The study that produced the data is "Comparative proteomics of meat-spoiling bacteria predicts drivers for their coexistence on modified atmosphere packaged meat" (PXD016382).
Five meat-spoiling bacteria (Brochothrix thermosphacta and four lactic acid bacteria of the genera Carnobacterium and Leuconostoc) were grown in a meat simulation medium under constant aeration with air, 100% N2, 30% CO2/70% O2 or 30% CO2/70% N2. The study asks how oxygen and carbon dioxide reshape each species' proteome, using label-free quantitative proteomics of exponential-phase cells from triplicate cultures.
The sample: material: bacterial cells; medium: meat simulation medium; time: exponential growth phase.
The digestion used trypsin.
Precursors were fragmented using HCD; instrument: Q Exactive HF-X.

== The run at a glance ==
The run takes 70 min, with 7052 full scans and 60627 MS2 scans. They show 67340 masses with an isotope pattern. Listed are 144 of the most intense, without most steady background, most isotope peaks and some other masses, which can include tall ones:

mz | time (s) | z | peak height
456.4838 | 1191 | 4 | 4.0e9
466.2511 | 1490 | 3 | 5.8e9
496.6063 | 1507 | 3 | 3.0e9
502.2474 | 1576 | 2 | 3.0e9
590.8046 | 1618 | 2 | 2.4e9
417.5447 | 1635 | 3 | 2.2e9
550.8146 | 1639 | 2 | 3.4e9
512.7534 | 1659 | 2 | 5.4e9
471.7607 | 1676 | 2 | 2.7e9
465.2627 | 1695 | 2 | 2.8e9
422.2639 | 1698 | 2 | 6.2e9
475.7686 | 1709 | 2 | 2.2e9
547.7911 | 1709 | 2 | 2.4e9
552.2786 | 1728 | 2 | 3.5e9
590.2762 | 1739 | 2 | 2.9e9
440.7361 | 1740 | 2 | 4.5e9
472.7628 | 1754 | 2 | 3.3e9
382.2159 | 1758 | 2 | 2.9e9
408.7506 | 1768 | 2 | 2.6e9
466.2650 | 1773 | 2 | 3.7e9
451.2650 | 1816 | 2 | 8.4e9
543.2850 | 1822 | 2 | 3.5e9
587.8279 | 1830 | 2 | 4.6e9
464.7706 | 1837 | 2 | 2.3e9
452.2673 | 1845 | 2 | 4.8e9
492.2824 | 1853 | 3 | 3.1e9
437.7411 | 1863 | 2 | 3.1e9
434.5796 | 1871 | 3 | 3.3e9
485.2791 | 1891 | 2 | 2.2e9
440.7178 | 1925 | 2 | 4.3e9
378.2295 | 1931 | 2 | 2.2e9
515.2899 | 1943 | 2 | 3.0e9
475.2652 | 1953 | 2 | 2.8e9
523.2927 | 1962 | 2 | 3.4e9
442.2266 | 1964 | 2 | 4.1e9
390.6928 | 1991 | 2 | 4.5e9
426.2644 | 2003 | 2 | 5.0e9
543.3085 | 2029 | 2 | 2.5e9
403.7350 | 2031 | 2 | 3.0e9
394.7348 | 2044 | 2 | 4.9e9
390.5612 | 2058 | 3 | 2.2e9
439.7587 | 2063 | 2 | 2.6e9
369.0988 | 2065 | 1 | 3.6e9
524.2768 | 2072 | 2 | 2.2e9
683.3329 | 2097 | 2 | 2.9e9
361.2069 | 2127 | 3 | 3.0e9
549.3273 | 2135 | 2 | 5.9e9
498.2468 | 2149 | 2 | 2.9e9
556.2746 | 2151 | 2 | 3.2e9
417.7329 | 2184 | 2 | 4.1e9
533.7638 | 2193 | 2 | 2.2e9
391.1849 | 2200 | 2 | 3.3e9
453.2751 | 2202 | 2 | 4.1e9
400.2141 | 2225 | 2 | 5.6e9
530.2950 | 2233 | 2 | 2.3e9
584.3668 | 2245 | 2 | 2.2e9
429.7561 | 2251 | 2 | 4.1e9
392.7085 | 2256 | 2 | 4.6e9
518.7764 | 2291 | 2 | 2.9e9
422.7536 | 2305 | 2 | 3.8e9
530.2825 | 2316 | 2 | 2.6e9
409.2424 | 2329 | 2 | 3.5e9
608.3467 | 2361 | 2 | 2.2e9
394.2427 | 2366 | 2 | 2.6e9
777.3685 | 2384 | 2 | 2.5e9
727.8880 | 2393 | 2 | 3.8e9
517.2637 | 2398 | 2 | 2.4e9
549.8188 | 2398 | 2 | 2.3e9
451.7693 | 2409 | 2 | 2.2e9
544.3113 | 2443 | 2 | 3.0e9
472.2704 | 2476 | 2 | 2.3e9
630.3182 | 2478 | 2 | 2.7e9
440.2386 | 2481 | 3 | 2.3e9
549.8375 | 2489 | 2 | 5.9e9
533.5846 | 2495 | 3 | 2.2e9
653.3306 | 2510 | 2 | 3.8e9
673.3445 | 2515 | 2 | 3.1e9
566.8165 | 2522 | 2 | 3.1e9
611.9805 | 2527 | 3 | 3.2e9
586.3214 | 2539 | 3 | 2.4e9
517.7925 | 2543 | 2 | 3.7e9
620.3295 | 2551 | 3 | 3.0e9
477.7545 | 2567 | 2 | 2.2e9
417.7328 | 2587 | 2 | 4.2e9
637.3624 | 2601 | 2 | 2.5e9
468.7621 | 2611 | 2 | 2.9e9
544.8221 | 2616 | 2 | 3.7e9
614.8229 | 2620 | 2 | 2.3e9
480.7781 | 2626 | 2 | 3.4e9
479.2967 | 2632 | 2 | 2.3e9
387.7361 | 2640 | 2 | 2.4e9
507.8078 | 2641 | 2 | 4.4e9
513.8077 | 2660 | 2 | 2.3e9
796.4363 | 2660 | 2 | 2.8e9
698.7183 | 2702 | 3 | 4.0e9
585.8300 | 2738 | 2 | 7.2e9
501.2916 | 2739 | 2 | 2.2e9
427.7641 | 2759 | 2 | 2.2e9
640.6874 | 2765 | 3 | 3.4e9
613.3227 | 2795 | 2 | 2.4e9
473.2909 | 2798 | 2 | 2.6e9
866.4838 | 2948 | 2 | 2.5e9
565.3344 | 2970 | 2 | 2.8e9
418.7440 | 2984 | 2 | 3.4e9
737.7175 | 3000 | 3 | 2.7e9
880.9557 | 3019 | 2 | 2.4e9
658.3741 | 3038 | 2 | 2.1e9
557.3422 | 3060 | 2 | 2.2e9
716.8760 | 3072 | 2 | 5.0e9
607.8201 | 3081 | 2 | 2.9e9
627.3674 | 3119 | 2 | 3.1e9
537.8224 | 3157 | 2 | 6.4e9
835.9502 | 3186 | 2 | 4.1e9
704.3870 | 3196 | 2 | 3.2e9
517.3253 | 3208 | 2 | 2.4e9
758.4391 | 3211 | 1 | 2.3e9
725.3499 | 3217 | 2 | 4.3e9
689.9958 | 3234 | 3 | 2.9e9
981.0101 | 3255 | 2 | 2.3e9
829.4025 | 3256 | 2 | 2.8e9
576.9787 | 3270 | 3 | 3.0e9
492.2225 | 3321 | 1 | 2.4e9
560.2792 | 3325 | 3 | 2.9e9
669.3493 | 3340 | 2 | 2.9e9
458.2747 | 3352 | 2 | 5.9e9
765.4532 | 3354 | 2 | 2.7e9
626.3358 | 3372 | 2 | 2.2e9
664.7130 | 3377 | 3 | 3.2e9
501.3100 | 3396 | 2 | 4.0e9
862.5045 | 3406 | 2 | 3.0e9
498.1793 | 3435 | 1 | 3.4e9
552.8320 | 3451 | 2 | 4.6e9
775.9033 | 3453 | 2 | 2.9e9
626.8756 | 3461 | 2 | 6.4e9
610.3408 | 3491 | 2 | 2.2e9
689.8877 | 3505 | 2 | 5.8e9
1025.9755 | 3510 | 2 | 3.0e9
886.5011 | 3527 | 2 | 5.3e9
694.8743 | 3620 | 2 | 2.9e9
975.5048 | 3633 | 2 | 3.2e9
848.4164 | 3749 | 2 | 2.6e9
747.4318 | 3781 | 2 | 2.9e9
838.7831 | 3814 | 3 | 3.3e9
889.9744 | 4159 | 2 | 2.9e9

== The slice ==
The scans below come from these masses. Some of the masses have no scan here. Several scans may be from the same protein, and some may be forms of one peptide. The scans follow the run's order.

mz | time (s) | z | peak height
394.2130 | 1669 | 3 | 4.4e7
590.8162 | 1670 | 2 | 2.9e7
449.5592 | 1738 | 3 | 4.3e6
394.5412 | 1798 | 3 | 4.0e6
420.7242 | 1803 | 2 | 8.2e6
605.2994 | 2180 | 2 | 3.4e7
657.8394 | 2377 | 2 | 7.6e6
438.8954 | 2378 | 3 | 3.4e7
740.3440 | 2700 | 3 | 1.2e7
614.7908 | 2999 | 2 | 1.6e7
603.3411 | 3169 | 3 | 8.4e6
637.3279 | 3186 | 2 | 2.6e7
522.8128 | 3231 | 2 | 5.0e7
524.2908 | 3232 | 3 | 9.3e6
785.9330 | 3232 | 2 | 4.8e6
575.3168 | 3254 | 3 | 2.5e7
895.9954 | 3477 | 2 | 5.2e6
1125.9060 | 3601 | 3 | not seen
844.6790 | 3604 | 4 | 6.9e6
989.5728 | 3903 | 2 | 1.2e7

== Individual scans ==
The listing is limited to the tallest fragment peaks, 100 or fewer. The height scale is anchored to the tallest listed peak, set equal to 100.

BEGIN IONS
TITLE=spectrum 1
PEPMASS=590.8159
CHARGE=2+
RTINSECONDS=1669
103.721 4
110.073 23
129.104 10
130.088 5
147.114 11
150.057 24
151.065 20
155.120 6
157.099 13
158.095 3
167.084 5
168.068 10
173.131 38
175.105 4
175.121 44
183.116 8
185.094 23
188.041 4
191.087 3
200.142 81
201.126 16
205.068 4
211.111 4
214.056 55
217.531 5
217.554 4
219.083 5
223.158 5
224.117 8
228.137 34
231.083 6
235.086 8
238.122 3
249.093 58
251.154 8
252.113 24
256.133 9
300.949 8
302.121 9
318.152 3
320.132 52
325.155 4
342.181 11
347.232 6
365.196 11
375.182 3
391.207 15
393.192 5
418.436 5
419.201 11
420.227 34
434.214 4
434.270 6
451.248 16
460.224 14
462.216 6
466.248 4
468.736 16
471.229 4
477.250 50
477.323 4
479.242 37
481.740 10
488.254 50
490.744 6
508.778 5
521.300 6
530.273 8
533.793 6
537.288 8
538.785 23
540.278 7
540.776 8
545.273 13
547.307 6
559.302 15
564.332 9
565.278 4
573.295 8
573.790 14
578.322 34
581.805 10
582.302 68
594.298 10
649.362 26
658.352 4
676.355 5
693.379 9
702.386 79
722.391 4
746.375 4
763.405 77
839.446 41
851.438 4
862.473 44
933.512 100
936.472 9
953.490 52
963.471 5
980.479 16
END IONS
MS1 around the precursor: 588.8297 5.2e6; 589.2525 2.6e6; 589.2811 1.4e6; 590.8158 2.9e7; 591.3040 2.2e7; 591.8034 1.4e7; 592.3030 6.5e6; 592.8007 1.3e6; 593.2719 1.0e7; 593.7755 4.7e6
Suggested sequence: NINHITPTDR [almost certain]
Explained peaks:
110.073	H immonium
158.095	y1-NH3
175.121	y1
200.142	a2
211.111	b2-NH3
228.137	b2
325.155	b3-NH3
342.181	b3
365.196	internal-INH
420.227	y7^2+
451.248	a4
462.216	b4-NH3
466.248	internal-NHIT
468.736	y8-NH3^2+
471.229	y4-NH3
477.250	y8^2+
479.242	b4
488.254	y4
533.793	y9^2+
581.805	precursor-H2O^2+
582.302	precursor-NH3^2+
676.355	b6-NH3
693.379	b6
702.386	y6
839.446	y7
936.472	y8-NH3
953.490	y8
Looks chimeric with: TM[+15.9949]AVNAGSSSLK [z=2] - y1 147.114, b2 249.093, b3 320.132, y3 347.232, b4 419.201, y5 521.300, y6 578.322, y7 649.362, y8 763.405, y9 862.473, y10 933.512

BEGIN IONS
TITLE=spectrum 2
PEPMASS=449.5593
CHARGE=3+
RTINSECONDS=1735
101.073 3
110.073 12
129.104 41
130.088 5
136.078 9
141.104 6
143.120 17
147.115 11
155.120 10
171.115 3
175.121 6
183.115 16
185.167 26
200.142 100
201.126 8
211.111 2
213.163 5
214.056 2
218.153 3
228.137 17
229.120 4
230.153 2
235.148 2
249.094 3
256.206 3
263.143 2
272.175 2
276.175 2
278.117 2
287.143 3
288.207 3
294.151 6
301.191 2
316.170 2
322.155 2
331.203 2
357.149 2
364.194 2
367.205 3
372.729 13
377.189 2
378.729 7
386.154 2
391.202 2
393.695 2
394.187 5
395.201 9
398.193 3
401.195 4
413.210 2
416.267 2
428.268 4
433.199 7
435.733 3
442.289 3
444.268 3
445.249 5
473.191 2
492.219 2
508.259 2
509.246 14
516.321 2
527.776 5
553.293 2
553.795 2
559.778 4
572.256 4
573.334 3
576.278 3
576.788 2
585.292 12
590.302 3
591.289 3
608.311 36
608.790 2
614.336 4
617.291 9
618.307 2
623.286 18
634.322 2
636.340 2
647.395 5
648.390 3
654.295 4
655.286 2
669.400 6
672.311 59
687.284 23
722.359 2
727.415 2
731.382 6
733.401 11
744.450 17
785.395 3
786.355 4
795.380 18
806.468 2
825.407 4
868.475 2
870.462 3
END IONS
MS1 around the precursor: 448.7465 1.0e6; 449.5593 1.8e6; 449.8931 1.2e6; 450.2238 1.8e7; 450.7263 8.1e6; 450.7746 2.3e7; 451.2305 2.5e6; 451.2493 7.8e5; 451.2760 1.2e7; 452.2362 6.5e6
Suggested sequence: LDTM[+15.9949]HPSM[+15.9949]LAAK [highly likely]
Explained peaks:
110.073	H immonium
129.104	y1-H2O
130.088	y1-NH3
147.115	y1
200.142	y2-H2O
201.126	a2
211.111	b2-H2O
218.153	y2
229.120	b2
367.205	y7^2+
413.210	b4-CH4SO
435.733	y8^2+
509.246	y9^2+
527.776	y10-CH4SO^2+
559.778	y10^2+
585.292	y11-CH4SO^2+
617.291	y11^2+
636.340	y6
669.400	y7-CH4SO
733.401	y7
870.462	y8
Looks chimeric with: NIYNTM[+15.9949]K [z=2] - b2 228.137, y2 294.151, b3 391.202, y3 395.201, y5 672.311, y6 785.395

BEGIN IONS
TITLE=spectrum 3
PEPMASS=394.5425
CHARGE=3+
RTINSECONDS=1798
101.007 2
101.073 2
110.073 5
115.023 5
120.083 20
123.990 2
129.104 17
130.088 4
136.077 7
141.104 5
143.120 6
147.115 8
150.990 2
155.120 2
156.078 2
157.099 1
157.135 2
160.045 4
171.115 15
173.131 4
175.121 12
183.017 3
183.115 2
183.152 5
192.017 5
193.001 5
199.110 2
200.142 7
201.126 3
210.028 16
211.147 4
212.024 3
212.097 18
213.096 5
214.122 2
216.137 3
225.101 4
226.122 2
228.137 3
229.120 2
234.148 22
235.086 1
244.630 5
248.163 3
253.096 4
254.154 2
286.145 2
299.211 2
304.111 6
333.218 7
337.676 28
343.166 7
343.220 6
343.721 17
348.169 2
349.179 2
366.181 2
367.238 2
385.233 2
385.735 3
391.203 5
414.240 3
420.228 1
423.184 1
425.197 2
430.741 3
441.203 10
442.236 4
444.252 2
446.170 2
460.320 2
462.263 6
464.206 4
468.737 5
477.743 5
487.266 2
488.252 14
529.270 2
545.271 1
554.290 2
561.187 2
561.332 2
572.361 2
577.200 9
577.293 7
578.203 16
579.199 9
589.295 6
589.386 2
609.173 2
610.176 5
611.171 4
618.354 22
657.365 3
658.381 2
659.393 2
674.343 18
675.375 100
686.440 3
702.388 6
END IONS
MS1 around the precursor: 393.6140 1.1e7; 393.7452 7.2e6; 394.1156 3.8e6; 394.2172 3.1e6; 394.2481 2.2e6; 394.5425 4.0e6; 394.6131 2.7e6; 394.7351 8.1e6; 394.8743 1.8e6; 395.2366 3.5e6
Relative to scan 1, the neutral mass is about 0.99 Da heavier. Recurring here: scan 1's b2, y1, y4, y6 and y7^2+. Moved by the same mass, divided by the ion's charge: that scan's b3 to 343.166, y8^2+ to 477.743.
Suggested sequence: NIN[+0.9840]HITPTDR [about even]
Explained peaks:
110.073	H immonium
175.121	y1
200.142	a2
228.137	b2
244.630	y4^2+
286.145	y5-H2O^2+
343.166	b3
391.203	y3
420.228	y7^2+
468.737	y8-H2O^2+
477.743	y8^2+
488.252	y4
702.388	y6

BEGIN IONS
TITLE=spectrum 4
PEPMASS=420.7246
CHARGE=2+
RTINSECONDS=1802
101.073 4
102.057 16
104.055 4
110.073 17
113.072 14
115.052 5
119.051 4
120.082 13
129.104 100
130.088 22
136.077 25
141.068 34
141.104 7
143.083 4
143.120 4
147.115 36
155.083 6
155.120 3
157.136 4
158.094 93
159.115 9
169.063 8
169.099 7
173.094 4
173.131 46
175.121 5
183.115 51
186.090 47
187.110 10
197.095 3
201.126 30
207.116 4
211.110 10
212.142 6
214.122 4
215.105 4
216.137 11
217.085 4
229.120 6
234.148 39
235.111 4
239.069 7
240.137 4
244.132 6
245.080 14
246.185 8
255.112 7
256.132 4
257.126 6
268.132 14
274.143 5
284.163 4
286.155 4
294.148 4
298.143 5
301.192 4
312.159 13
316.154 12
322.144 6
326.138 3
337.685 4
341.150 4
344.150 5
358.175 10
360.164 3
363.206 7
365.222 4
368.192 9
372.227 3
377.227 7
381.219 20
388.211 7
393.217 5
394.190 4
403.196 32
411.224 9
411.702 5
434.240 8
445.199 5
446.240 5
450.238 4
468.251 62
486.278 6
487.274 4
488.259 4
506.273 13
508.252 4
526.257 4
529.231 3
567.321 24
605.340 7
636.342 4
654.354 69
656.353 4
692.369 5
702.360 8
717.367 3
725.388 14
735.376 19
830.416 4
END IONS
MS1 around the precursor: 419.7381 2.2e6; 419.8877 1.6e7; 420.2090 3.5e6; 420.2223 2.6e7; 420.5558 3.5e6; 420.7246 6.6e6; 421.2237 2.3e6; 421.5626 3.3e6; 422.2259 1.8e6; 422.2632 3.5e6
Suggested sequence: NASVSFSK at M+1 [almost certain]
Explained peaks:
120.082	F immonium
129.104	y1-H2O
130.088	y1-NH3
147.115	y1
158.094	a2
169.063	b2-NH3
186.090	b2
216.137	y2-H2O
234.148	y2
255.112	b3-H2O
256.132	internal-SVS-H2O
274.143	internal-SVS
284.163	y5^2+
322.144	internal-SFS
363.206	y3-H2O
381.219	y3
450.238	y4-H2O
468.251	y4
567.321	y5
636.342	y6-H2O
654.354	y6
725.388	y7

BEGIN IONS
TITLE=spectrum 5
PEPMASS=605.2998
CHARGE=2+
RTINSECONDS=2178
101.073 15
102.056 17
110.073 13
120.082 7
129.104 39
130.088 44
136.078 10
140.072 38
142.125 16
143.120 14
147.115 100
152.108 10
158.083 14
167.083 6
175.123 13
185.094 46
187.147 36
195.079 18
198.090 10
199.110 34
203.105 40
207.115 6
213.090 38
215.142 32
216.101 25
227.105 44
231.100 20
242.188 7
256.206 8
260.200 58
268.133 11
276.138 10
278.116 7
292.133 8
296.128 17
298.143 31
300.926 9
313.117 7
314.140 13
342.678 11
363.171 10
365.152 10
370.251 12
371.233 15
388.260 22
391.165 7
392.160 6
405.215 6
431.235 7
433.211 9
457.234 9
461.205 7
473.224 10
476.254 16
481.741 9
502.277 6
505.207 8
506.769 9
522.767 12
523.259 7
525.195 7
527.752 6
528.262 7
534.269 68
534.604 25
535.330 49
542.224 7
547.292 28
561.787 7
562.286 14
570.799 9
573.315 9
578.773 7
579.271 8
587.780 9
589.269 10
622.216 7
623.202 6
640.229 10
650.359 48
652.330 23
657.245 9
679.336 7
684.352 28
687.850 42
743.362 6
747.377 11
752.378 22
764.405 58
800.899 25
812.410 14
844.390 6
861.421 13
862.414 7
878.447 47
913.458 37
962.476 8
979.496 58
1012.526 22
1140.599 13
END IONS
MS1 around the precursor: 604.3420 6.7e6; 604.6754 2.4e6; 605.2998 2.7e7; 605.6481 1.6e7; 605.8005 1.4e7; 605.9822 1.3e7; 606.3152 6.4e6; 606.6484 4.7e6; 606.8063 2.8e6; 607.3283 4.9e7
Suggested sequence: ETTNNDFQIK [almost certain]
Explained peaks:
101.073	Q immonium
102.056	a1
120.082	F immonium
129.104	y1-H2O
130.088	y1-NH3
147.115	y1
203.105	a2
213.090	b2-H2O
231.100	b2
242.188	y2-H2O
260.200	y2
314.140	b3-H2O
370.251	y3-H2O
371.233	y3-NH3
388.260	y3
391.165	internal-DFQ
481.741	y8-NH3^2+
505.207	internal-NDFQ
535.330	y4
542.224	b5-H2O
650.359	y5
747.377	y6-NH3
764.405	y6
861.421	y7-NH3
878.447	y7
962.476	y8-NH3
979.496	y8

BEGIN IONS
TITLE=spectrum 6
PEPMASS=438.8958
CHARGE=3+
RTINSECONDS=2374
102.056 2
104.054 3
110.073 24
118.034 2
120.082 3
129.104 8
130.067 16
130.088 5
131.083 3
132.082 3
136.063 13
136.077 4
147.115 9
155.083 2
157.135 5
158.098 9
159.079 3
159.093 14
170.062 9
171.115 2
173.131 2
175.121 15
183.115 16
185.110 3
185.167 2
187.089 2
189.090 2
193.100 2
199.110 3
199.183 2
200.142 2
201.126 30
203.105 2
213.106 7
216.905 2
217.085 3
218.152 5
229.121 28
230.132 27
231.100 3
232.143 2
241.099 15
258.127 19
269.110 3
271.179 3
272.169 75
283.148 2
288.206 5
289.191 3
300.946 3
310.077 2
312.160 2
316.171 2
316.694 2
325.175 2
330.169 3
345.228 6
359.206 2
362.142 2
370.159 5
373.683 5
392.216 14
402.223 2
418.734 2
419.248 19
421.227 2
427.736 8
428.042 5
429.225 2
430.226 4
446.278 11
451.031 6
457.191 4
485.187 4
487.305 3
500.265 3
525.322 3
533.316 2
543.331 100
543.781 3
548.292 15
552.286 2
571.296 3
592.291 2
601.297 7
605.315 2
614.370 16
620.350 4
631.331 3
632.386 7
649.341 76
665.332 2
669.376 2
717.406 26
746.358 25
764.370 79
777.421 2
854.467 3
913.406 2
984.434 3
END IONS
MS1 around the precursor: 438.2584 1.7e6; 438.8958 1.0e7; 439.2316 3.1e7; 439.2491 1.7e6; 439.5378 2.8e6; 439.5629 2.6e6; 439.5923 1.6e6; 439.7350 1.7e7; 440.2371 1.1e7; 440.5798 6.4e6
Against scan 2, the neutral mass is about 31.99 Da lighter. Shared peaks include scan 2's b2, y1 and y2. Moved by the same mass, divided by the ion's charge: that scan's y10^2+ to 543.781, y11^2+ to 601.297.
Suggested sequence: LDTMHPSMLAAK [almost certain]
Explained peaks:
104.054	M immonium
110.073	H immonium
129.104	y1-H2O
130.088	y1-NH3
147.115	y1
200.142	y2-H2O
201.126	a2
218.152	y2
229.121	b2
271.179	y3-H2O
289.191	y3
312.160	b3-H2O
330.169	b3
359.206	y7^2+
418.734	y8-H2O^2+
427.736	y8^2+
533.316	y5
543.781	y10^2+
592.291	y11-H2O^2+
601.297	y11^2+
620.350	y6
717.406	y7
854.467	y8
913.406	b8

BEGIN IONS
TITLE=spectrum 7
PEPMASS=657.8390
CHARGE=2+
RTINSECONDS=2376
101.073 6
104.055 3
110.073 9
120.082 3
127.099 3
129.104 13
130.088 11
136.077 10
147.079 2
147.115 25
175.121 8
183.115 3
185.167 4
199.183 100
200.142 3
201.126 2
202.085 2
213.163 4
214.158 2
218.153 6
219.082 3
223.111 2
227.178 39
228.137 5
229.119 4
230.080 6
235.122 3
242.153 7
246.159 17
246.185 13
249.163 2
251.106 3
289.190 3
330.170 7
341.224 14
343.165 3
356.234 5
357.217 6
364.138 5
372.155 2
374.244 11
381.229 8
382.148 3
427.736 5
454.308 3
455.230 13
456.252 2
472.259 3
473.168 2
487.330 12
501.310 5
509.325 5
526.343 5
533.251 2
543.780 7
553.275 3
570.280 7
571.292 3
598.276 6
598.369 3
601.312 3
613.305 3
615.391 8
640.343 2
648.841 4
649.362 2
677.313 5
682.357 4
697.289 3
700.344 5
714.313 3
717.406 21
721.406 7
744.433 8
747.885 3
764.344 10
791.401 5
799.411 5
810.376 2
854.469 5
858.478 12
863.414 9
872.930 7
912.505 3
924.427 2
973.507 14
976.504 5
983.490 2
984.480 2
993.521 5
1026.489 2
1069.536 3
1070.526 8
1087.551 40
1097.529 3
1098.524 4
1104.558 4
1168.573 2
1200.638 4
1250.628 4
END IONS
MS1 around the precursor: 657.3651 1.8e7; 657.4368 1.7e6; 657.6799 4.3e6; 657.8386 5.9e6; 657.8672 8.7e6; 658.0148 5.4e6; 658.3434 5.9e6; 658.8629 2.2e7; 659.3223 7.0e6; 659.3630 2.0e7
Same neutral mass as scan 6, in a different charge state and at about the same time. Shared peaks include scan 6's b3, y1, y2, y3, y7, y8, y8^2+ and y10^2+.
Suggested sequence: LDTMHPSMLAAK [almost certain]
Explained peaks:
104.055	M immonium
110.073	H immonium
129.104	y1-H2O
130.088	y1-NH3
147.115	y1
200.142	y2-H2O
201.126	a2
218.153	y2
229.119	b2
289.190	y3
330.170	b3
427.736	y8^2+
543.780	y10^2+
570.280	a5
598.276	b5
648.841	precursor-H2O^2+
677.313	b6-H2O
717.406	y7
764.344	b7-H2O
854.469	y8
1026.489	b9
1069.536	y10-NH3
1097.529	b10
1098.524	b10 isotope
1168.573	b11
Looks chimeric with: LLNDNEQLQVK [z=2] - b2 227.178, y2 246.185, b3 341.224, y3 374.244, b4 456.252, y4 487.330, y5 615.391, y6 744.433, y7 858.478, y8 973.507, y9 1087.551, y10 1200.638

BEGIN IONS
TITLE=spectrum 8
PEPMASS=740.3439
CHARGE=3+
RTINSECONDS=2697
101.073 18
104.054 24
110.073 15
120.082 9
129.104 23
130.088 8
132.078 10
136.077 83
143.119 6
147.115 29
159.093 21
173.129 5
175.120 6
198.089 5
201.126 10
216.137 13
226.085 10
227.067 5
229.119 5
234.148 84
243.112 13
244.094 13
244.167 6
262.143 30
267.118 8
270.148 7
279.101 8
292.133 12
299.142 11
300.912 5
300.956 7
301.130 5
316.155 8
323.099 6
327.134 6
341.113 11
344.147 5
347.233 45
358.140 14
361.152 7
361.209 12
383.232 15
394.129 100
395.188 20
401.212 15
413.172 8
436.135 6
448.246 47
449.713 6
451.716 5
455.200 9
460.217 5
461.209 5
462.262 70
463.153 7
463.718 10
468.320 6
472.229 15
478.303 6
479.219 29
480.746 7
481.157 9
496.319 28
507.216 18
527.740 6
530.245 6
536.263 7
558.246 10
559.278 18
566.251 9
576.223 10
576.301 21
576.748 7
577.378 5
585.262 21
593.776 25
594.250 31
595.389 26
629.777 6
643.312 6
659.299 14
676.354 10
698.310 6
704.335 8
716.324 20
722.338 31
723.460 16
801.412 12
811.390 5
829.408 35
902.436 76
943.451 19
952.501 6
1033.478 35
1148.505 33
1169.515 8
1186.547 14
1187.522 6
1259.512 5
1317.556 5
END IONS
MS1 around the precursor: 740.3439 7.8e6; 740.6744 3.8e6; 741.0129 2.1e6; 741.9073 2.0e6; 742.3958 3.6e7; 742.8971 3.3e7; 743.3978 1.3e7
Suggested sequence: WAHYTGLNQDMYYQSVDK [almost certain]
Explained peaks:
101.073	Q immonium
104.054	M immonium
110.073	H immonium
129.104	y1-H2O
130.088	y1-NH3
136.077	Y immonium
147.115	y1
159.093	W immonium
243.112	internal-NQ
244.094	internal-QD
262.143	y2
292.133	internal-YQ
358.140	internal-NQD
361.209	y3
395.188	b3
448.246	y4
451.716	y7^2+
455.200	internal-YYQ
463.718	b8-NH3^2+
472.229	b8^2+
527.740	b9-NH3^2+
536.263	b9^2+
558.246	b4
559.278	y5-NH3
566.251	y9-NH3^2+
576.301	y5
585.262	b10-NH3^2+
593.776	b10^2+
629.777	y10-H2O^2+
659.299	b5
698.310	b6-H2O
716.324	b6
722.338	y6-NH3
801.412	a7
811.390	b7-H2O
829.408	b7
902.436	y7
943.451	b8
1033.478	y8
1148.505	y9
1169.515	b10-NH3
1186.547	b10

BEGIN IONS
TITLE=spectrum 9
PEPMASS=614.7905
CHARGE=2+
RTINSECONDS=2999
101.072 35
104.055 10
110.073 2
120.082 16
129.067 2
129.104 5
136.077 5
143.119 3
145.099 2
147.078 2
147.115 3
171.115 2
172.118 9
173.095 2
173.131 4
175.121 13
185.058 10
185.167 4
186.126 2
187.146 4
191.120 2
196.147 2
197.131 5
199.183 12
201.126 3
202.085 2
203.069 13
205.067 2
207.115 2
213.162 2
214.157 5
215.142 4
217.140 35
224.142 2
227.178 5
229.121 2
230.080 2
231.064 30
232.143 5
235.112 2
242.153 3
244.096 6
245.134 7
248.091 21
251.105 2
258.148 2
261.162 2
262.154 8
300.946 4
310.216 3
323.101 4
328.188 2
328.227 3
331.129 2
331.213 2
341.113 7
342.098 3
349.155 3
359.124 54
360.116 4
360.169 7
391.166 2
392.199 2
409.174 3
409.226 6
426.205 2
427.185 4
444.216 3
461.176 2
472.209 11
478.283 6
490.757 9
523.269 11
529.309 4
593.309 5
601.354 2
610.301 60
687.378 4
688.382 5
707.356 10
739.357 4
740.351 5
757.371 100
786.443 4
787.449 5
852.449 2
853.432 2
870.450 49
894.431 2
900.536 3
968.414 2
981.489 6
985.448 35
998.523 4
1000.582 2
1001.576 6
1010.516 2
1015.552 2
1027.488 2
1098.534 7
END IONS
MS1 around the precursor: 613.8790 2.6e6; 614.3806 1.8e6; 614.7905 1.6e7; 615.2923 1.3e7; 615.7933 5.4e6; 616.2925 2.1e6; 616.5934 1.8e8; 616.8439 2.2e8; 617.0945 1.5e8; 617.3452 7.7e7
Suggested sequence: DDQLFSNFSR [almost certain]
Explained peaks:
101.072	Q immonium
120.082	F immonium
175.121	y1
202.085	internal-SN
203.069	a2
207.115	internal-FS-CO
214.157	internal-QL-CO
231.064	b2
235.112	internal-FS
242.153	internal-QL
244.096	internal-DQ
261.162	internal-LF
262.154	y2
331.129	a3
341.113	b3-H2O
342.098	b3-NH3
349.155	internal-FSN
359.124	b3
392.199	y3-NH3
409.226	y3
444.216	a4
472.209	b4
490.757	y8-H2O^2+
523.269	y4
610.301	y5
739.357	y6-H2O
740.351	y6-NH3
757.371	y6
852.449	y7-H2O
853.432	y7-NH3
870.450	y7
981.489	y8-NH3
998.523	y8
Looks chimeric with: LITLVSAPEGVK [z=2] - y1 147.115, b2 227.178, b3 328.227, y7 687.378, y8 786.443, y10 1000.582

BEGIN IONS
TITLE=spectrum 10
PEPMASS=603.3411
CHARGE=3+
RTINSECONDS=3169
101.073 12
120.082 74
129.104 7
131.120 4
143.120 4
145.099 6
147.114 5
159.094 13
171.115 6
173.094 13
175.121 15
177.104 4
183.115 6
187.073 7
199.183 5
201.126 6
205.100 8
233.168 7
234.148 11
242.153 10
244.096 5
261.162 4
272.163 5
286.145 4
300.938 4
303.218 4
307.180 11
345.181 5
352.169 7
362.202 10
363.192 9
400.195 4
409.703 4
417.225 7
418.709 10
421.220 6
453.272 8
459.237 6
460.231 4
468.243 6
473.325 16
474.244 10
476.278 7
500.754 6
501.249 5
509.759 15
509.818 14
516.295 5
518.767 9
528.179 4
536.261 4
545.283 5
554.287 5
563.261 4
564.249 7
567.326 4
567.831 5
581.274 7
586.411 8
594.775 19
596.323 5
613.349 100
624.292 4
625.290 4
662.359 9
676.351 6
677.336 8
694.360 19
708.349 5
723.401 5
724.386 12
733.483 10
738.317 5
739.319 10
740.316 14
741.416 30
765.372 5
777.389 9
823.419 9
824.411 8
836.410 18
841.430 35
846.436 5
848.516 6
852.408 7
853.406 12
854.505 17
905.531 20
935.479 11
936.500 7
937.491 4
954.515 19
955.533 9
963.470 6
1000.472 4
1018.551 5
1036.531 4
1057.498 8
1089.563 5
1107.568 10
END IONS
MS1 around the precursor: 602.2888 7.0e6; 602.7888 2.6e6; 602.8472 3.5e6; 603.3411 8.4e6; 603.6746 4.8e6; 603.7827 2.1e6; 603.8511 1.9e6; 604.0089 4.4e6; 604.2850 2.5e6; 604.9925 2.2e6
Suggested sequence: QHTDVLFIIQPVNQR [almost certain]
Explained peaks:
101.073	a1
120.082	F immonium
175.121	y1
307.180	y5^2+
400.195	y3-NH3
417.225	y3
421.220	b7^2+
516.295	y4
563.261	b5-H2O
564.249	b5-NH3
581.274	b5
596.323	y5-NH3
613.349	y5
676.351	b6-H2O
677.336	b6-NH3
694.360	b6
724.386	y6-NH3
741.416	y6
823.419	b7-H2O
824.411	b7-NH3
841.430	b7
936.500	b8-H2O
937.491	b8-NH3
954.515	b8
Looks chimeric with: QDWDWLESK [z=2] - y1 147.114, y2 234.148, b2 244.096, y3 363.192, y4 476.278, y5 662.359, y6 777.389, y7 963.470

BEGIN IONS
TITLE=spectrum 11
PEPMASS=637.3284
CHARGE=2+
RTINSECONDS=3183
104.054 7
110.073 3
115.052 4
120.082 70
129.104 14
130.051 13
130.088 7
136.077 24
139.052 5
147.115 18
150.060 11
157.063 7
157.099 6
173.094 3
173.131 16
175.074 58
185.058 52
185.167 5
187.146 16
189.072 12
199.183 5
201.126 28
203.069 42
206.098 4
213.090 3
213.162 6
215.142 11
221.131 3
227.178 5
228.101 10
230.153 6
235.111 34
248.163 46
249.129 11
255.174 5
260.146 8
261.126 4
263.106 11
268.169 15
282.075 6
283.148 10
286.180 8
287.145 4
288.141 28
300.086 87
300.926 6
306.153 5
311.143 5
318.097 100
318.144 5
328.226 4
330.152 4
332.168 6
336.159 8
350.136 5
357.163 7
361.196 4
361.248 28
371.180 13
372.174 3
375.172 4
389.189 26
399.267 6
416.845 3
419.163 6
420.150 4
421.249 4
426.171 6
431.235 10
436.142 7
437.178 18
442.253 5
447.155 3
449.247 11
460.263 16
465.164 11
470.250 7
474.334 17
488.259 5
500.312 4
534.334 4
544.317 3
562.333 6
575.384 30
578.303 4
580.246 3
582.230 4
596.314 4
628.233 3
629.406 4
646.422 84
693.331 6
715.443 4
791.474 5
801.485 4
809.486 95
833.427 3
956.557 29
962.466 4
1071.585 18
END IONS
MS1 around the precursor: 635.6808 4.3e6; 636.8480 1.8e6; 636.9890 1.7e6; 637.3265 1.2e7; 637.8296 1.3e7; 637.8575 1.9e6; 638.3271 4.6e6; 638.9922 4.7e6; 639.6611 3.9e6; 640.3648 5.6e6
Suggested sequence: DSDFYATLITK [almost certain]
Explained peaks:
120.082	F immonium
129.104	y1-H2O
130.088	y1-NH3
136.077	Y immonium
147.115	y1
173.094	internal-AT
175.074	a2
185.058	b2-H2O
187.146	internal-TL-CO
199.183	internal-LI-CO
203.069	b2
215.142	internal-TL
227.178	internal-LI
230.153	y2-H2O
235.111	internal-YA
248.163	y2
263.106	internal-DF
268.169	internal-ATL-H2O
283.148	internal-FY-CO
286.180	internal-ATL
300.086	b3-H2O
311.143	internal-FY
318.097	b3
328.226	internal-TLI
336.159	internal-YAT
361.248	y3
399.267	internal-ATLI
426.171	internal-DFY
447.155	b4-H2O
449.247	internal-YATL
465.164	b4
474.334	y4
575.384	y5
628.233	b5
646.422	y6
791.474	y7-H2O
809.486	y7
956.557	y8
1071.585	y9

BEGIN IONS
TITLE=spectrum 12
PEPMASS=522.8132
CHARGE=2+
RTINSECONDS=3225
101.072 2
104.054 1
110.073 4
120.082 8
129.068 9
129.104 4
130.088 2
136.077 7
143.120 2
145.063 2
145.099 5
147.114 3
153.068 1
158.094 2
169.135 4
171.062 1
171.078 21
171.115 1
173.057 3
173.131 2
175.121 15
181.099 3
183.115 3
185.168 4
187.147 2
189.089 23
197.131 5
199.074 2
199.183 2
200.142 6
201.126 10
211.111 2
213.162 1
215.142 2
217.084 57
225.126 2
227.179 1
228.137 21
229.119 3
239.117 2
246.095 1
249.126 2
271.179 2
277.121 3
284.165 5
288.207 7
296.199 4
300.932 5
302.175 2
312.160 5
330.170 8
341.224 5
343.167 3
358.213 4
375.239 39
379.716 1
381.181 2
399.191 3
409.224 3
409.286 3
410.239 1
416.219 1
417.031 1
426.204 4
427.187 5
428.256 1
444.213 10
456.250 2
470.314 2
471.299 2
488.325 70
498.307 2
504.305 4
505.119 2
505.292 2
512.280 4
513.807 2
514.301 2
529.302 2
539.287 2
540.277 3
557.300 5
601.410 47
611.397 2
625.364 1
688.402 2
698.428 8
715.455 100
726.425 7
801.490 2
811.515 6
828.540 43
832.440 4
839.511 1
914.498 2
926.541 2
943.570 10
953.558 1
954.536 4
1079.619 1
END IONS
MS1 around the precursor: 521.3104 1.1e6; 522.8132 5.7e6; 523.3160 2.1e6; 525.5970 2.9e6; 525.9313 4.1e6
Suggested sequence: TDINLLSLR [almost certain]
Explained peaks:
158.094	y1-NH3
173.131	internal-LS-CO
175.121	y1
183.115	internal-LS-H2O
189.089	a2
199.074	b2-H2O
199.183	internal-LL-CO
200.142	internal-IN-CO
201.126	internal-LS
217.084	b2
227.179	internal-LL
228.137	internal-IN
229.119	internal-DI
271.179	y2-NH3
288.207	y2
302.175	a3
312.160	b3-H2O
330.170	b3
341.224	internal-INL
343.167	internal-DIN
358.213	y3-NH3
375.239	y3
416.219	a4
426.204	b4-H2O
427.187	b4-NH3
428.256	internal-NLLS
444.213	b4
456.250	internal-DINL
470.314	y4-H2O
471.299	y4-NH3
488.325	y4
513.807	precursor-H2O^2+
514.301	precursor-NH3^2+
529.302	a5
539.287	b5-H2O
540.277	b5-NH3
557.300	b5
601.410	y5
698.428	y6-NH3
715.455	y6
811.515	y7-NH3
828.540	y7
926.541	y8-NH3
943.570	y8

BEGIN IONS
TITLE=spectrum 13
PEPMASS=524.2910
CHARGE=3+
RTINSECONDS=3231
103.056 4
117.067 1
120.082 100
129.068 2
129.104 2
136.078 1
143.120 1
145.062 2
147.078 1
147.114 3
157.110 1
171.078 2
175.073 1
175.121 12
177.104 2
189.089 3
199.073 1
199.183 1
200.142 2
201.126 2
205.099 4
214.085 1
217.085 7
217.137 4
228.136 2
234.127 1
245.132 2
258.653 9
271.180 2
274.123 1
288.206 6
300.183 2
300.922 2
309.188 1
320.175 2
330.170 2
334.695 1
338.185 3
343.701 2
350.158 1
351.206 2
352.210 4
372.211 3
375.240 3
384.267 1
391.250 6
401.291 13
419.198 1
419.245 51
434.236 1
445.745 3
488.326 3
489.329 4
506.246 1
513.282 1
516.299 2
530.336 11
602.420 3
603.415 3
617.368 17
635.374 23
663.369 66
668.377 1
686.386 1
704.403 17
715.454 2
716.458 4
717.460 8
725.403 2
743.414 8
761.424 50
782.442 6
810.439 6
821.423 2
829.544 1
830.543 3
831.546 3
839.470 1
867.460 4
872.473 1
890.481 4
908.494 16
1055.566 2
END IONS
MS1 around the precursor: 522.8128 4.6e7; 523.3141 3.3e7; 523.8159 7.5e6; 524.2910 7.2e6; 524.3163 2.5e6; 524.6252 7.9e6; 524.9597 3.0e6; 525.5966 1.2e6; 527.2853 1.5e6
Suggested sequence: RYVPFFGSSELLR [almost certain]
Explained peaks:
117.067	internal-GS-CO
120.082	F immonium
136.078	Y immonium
145.062	internal-GS
147.078	internal-SS-CO
157.110	y1-H2O
175.073	internal-SS
175.121	y1
177.104	internal-FG-CO
205.099	internal-FG
217.137	internal-PF-CO
245.132	internal-PF
258.653	b4^2+
271.180	y2-NH3
288.206	y2
300.183	y5-H2O^2+
309.188	y5^2+
320.175	b2
343.701	y6-H2O^2+
372.211	y7-H2O^2+
384.267	y3-NH3
391.250	a3
401.291	y3
419.245	b3
434.236	b7^2+
445.745	y8-H2O^2+
516.299	b4
530.336	y4
617.368	y5
635.374	a5
663.369	b5
686.386	y6-H2O
704.403	y6
743.414	y7-H2O
761.424	y7
782.442	a6
810.439	b6
839.470	a7
867.460	b7
890.481	y8-H2O
908.494	y8
1055.566	y9
Looks chimeric with: TDINLLSLR [z=2] - b2 217.085, b3 330.170, y3 375.240, y4 488.326, y6 715.454

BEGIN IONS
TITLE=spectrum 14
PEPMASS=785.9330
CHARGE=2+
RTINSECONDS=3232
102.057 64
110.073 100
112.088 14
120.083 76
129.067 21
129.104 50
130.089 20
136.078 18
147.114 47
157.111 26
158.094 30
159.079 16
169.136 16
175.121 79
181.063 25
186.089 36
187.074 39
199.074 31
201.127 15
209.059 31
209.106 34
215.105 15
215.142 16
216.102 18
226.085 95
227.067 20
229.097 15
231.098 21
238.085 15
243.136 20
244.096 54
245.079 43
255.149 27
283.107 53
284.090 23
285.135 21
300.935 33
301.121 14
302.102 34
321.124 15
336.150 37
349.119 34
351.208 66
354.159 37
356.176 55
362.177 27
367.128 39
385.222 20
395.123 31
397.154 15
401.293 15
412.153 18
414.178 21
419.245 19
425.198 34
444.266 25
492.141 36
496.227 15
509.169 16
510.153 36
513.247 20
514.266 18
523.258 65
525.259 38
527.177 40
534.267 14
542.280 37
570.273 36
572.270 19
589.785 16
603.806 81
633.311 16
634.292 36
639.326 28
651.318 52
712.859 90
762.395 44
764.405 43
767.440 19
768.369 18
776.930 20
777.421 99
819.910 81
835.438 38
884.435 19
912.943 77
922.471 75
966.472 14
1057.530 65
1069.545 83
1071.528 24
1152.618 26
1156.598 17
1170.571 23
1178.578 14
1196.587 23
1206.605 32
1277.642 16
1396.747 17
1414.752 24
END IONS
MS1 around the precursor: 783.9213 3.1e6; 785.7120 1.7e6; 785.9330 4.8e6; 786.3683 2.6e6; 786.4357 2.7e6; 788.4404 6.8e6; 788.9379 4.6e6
Same neutral mass as scan 13, at another charge and at about the same time. The peaks in common include that scan's b3, y1 and y3.
Suggested sequence: RYVPFFGSSELLR [highly likely]
Explained peaks:
102.057	E immonium
112.088	R-NH3 immonium
120.083	F immonium
136.078	Y immonium
157.111	y1-H2O
158.094	y1-NH3
175.121	y1
401.293	y3
419.245	b3
776.930	precursor-H2O^2+
777.421	precursor-NH3^2+
1152.618	y10
1170.571	b10
1396.747	b12
1414.752	y12

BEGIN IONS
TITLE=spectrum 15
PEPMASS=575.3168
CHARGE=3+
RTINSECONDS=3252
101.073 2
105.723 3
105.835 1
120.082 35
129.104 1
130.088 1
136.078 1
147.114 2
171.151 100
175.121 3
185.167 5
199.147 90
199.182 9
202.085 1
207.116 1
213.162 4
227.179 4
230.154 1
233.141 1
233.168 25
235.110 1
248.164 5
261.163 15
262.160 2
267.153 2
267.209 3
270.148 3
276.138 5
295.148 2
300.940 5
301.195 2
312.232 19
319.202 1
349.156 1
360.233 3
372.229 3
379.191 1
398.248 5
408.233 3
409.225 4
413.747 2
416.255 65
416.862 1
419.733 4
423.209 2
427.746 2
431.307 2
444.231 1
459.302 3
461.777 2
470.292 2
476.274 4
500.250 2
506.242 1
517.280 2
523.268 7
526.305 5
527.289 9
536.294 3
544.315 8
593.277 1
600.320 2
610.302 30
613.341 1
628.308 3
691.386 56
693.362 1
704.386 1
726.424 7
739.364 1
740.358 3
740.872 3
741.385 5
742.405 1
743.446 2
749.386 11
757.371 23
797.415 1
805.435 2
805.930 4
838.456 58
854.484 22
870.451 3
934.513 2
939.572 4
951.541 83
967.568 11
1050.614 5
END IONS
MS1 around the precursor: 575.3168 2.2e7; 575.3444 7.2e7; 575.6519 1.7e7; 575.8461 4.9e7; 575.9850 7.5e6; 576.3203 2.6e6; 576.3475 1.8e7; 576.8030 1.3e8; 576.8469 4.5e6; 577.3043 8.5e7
Relative to scan 9, this peptide measures about 495.36 Da heavier. Recurring here: scan 9's y1, y3, y4, y5, y6 and y7. Shifted by that mass: that scan's b2 to 726.424 (b6 here), b3 to 854.484 (b7 here), b4 to 967.568 (b8 here).
Suggested sequence: LLLRDDQLFSNFSR [almost certain]
Explained peaks:
101.073	Q immonium
120.082	F immonium
175.121	y1
199.182	a2
227.179	b2
349.156	internal-FSN
379.191	y6^2+
409.225	y3
427.746	b7^2+
500.250	internal-LRDD
506.242	y4-NH3
523.268	y4
593.277	y5-NH3
610.302	y5
726.424	b6
739.364	y6-H2O
740.872	y12-NH3^2+
749.386	y12^2+
757.371	y6
797.415	y13-NH3^2+
805.930	y13^2+
854.484	b7
870.451	y7
939.572	a8
967.568	b8

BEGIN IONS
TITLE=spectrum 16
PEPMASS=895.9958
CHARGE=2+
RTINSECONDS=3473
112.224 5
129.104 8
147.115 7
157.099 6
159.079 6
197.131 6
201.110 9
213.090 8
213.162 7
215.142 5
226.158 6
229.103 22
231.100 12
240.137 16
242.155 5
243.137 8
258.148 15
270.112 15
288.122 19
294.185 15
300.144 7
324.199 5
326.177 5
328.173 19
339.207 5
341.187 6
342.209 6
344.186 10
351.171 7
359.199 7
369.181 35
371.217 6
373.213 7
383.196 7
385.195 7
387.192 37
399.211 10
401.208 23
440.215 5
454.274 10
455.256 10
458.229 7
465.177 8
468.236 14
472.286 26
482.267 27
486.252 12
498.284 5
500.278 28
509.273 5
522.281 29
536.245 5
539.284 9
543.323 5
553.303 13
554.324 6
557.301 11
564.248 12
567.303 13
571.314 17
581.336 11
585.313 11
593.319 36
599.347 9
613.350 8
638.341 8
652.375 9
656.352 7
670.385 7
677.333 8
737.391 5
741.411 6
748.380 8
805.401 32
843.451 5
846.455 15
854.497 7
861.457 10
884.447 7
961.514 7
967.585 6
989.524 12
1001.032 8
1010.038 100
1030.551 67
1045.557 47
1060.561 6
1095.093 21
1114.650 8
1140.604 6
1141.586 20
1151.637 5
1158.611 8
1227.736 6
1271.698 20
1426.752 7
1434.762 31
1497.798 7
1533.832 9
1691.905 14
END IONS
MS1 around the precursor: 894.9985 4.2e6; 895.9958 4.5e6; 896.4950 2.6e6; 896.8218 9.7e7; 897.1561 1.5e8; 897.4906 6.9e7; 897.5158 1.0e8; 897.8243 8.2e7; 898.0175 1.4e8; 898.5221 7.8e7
Compared with scan 10, this peptide measures about 17.02 Da lighter. The peaks in common include that scan's y5 and y6. Moved by the same mass: that scan's b5 to 564.248, b6 to 677.333.
Suggested sequence: [-17.0265]-QHTDVLFIIQPVNQR [highly likely]
Explained peaks:
465.177	b4
498.284	y4-H2O
564.248	b5
613.350	y5
638.341	b11^2+
677.333	b6
741.411	y6
854.497	y7
967.585	y8
1114.650	y9
1227.736	y10

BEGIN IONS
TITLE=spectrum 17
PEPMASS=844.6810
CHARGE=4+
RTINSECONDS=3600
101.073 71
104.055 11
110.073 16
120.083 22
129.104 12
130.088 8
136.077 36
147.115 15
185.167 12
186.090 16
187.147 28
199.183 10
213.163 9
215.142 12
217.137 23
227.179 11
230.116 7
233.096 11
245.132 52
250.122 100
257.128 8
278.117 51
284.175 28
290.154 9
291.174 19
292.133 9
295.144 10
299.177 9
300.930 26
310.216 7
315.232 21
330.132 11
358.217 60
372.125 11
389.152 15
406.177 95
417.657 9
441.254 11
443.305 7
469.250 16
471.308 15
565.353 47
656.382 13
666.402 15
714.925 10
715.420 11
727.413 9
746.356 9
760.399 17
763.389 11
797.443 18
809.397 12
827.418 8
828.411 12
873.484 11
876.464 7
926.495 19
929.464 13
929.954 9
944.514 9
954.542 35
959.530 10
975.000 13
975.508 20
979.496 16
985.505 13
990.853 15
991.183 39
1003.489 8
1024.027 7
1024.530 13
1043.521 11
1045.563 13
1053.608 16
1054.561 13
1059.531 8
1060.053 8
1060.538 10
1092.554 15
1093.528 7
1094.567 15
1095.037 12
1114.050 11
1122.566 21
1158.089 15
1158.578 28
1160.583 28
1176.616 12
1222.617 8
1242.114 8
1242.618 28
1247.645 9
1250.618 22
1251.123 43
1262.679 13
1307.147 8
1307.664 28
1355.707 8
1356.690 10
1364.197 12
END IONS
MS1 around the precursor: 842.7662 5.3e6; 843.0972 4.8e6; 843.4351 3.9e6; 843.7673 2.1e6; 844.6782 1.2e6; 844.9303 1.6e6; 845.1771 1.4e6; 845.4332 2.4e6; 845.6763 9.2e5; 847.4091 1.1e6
Suggested sequence: NYQPFLLGQAGTESLTHYLGMQEMTPALHK [almost certain]
Explained peaks:
101.073	Q immonium
104.055	M immonium
110.073	H immonium
120.083	F immonium
129.104	y1-H2O
130.088	y1-NH3
136.077	Y immonium
147.115	y1
230.116	internal-AGT
250.122	a2
257.128	internal-GQA
278.117	b2
284.175	y2
299.177	internal-LGQ
358.217	internal-PFL
389.152	b3-NH3
406.177	b3
565.353	y5
656.382	internal-PFLLGQ
666.402	y6
746.356	b6-NH3
763.389	b6
797.443	y7
828.411	y14^2+
876.464	b7
926.495	y8
929.464	b17^2+
990.853	y27^3+
991.183	y27^3+ isotope
1043.521	y18^2+
1114.050	y20-NH3^2+
1122.566	y20^2+
1242.114	y23-NH3^2+
1242.618	y11
1250.618	y23^2+
1251.123	y23^2+ isotope
1307.147	y24^2+
1355.707	y12

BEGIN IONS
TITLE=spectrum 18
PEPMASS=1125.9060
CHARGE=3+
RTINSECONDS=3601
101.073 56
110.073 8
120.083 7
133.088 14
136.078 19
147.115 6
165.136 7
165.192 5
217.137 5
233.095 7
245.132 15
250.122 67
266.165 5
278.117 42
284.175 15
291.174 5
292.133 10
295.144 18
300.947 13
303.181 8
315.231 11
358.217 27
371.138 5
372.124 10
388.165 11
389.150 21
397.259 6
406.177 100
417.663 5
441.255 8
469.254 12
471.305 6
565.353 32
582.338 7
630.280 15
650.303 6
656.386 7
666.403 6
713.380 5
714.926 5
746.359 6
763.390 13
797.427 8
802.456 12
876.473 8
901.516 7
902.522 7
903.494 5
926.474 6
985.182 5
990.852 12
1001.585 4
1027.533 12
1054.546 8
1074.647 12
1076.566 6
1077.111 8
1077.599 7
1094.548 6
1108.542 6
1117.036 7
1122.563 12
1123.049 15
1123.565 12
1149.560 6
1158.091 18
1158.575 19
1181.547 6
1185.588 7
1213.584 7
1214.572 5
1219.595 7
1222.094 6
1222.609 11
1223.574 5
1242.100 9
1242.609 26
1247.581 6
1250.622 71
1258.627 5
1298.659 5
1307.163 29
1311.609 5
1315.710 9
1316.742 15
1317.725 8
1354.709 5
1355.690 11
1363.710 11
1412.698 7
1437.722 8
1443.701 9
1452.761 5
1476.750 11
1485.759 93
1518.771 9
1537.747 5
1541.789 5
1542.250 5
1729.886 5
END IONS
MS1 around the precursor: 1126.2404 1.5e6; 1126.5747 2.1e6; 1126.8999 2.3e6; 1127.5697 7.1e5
Same neutral mass as scan 17, at another charge and at about the same time. Shared peaks include that scan's y6, y8, y11, y12, y20^2+, y23^2+, y24^2+ and y27^3+.
Suggested sequence: NYQPFLLGQAGTESLTHYLGMQEMTPALHK [almost certain]
Explained peaks:
101.073	Q immonium
110.073	H immonium
120.083	F immonium
136.078	Y immonium
147.115	y1
217.137	internal-PF-CO
245.132	internal-PF
250.122	a2
266.165	y2-H2O
278.117	b2
284.175	y2
292.133	internal-YQ
358.217	internal-PFL
388.165	b3-H2O
389.150	b3-NH3
397.259	y3
406.177	b3
471.305	internal-PFLL
565.353	y5
650.303	b5
656.386	internal-PFLLGQ
666.403	y6
746.359	b6-NH3
763.390	b6
876.473	b7
926.474	y8
990.852	y27^3+
1054.546	y9
1122.563	y20^2+
1149.560	y21-NH3^2+
1158.091	y21^2+
1185.588	y10
1213.584	y22-NH3^2+
1222.094	y22^2+
1242.100	y23-NH3^2+
1242.609	y11
1250.622	y23^2+
1298.659	y24-NH3^2+
1307.163	y24^2+
1354.709	y25-H2O^2+
1355.690	y12
1363.710	y25^2+
1476.750	y27-H2O^2+
1485.759	y27^2+
1518.771	y13
1537.747	b28-H2O^2+

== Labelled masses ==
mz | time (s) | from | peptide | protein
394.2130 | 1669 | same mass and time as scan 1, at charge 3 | NINHITPTDR | dltD
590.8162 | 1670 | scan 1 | NINHITPTDR | dltD
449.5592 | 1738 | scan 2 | LDTM[+15.9949]HPSM[+15.9949]LAAK | dltD
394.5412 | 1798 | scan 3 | NIN[+0.9840]HITPTDR (uncertain) | dltD, if the peptide is right
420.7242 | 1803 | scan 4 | NASVSFSK at M+1 | dltD
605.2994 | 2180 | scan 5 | ETTNNDFQIK | dltD
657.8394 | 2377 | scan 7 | LDTMHPSMLAAK | dltD
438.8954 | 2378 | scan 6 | LDTMHPSMLAAK | dltD
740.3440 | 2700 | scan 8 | WAHYTGLNQDMYYQSVDK | dltD
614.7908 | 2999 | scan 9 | DDQLFSNFSR | dltD
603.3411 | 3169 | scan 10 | QHTDVLFIIQPVNQR | dltD
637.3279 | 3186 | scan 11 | DSDFYATLITK | dltD
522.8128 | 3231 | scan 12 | TDINLLSLR | dltD
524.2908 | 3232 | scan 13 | RYVPFFGSSELLR | dltD
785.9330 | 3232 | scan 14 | RYVPFFGSSELLR | dltD
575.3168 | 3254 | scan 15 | LLLRDDQLFSNFSR | dltD
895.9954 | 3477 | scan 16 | [-17.0265]-QHTDVLFIIQPVNQR | dltD
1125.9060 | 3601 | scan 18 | NYQPFLLGQAGTESLTHYLGMQEMTPALHK | dltD
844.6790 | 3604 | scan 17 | NYQPFLLGQAGTESLTHYLGMQEMTPALHK | dltD
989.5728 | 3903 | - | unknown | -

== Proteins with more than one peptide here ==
- Scans 1, 2, 4, 5, 6, 7, 8, 9, 10, 11, 12, 13, 14, 15, 16, 17 and 18: 12 peptides of Protein DltD (dltD, A0AB35FYD7). These scans cover residues 40-47, 66-90, 94-123, 159-168, 182-192, 202-210, 213-226, 261-270 and 313-345 of its 427 residues. Scan 3 may belong here too.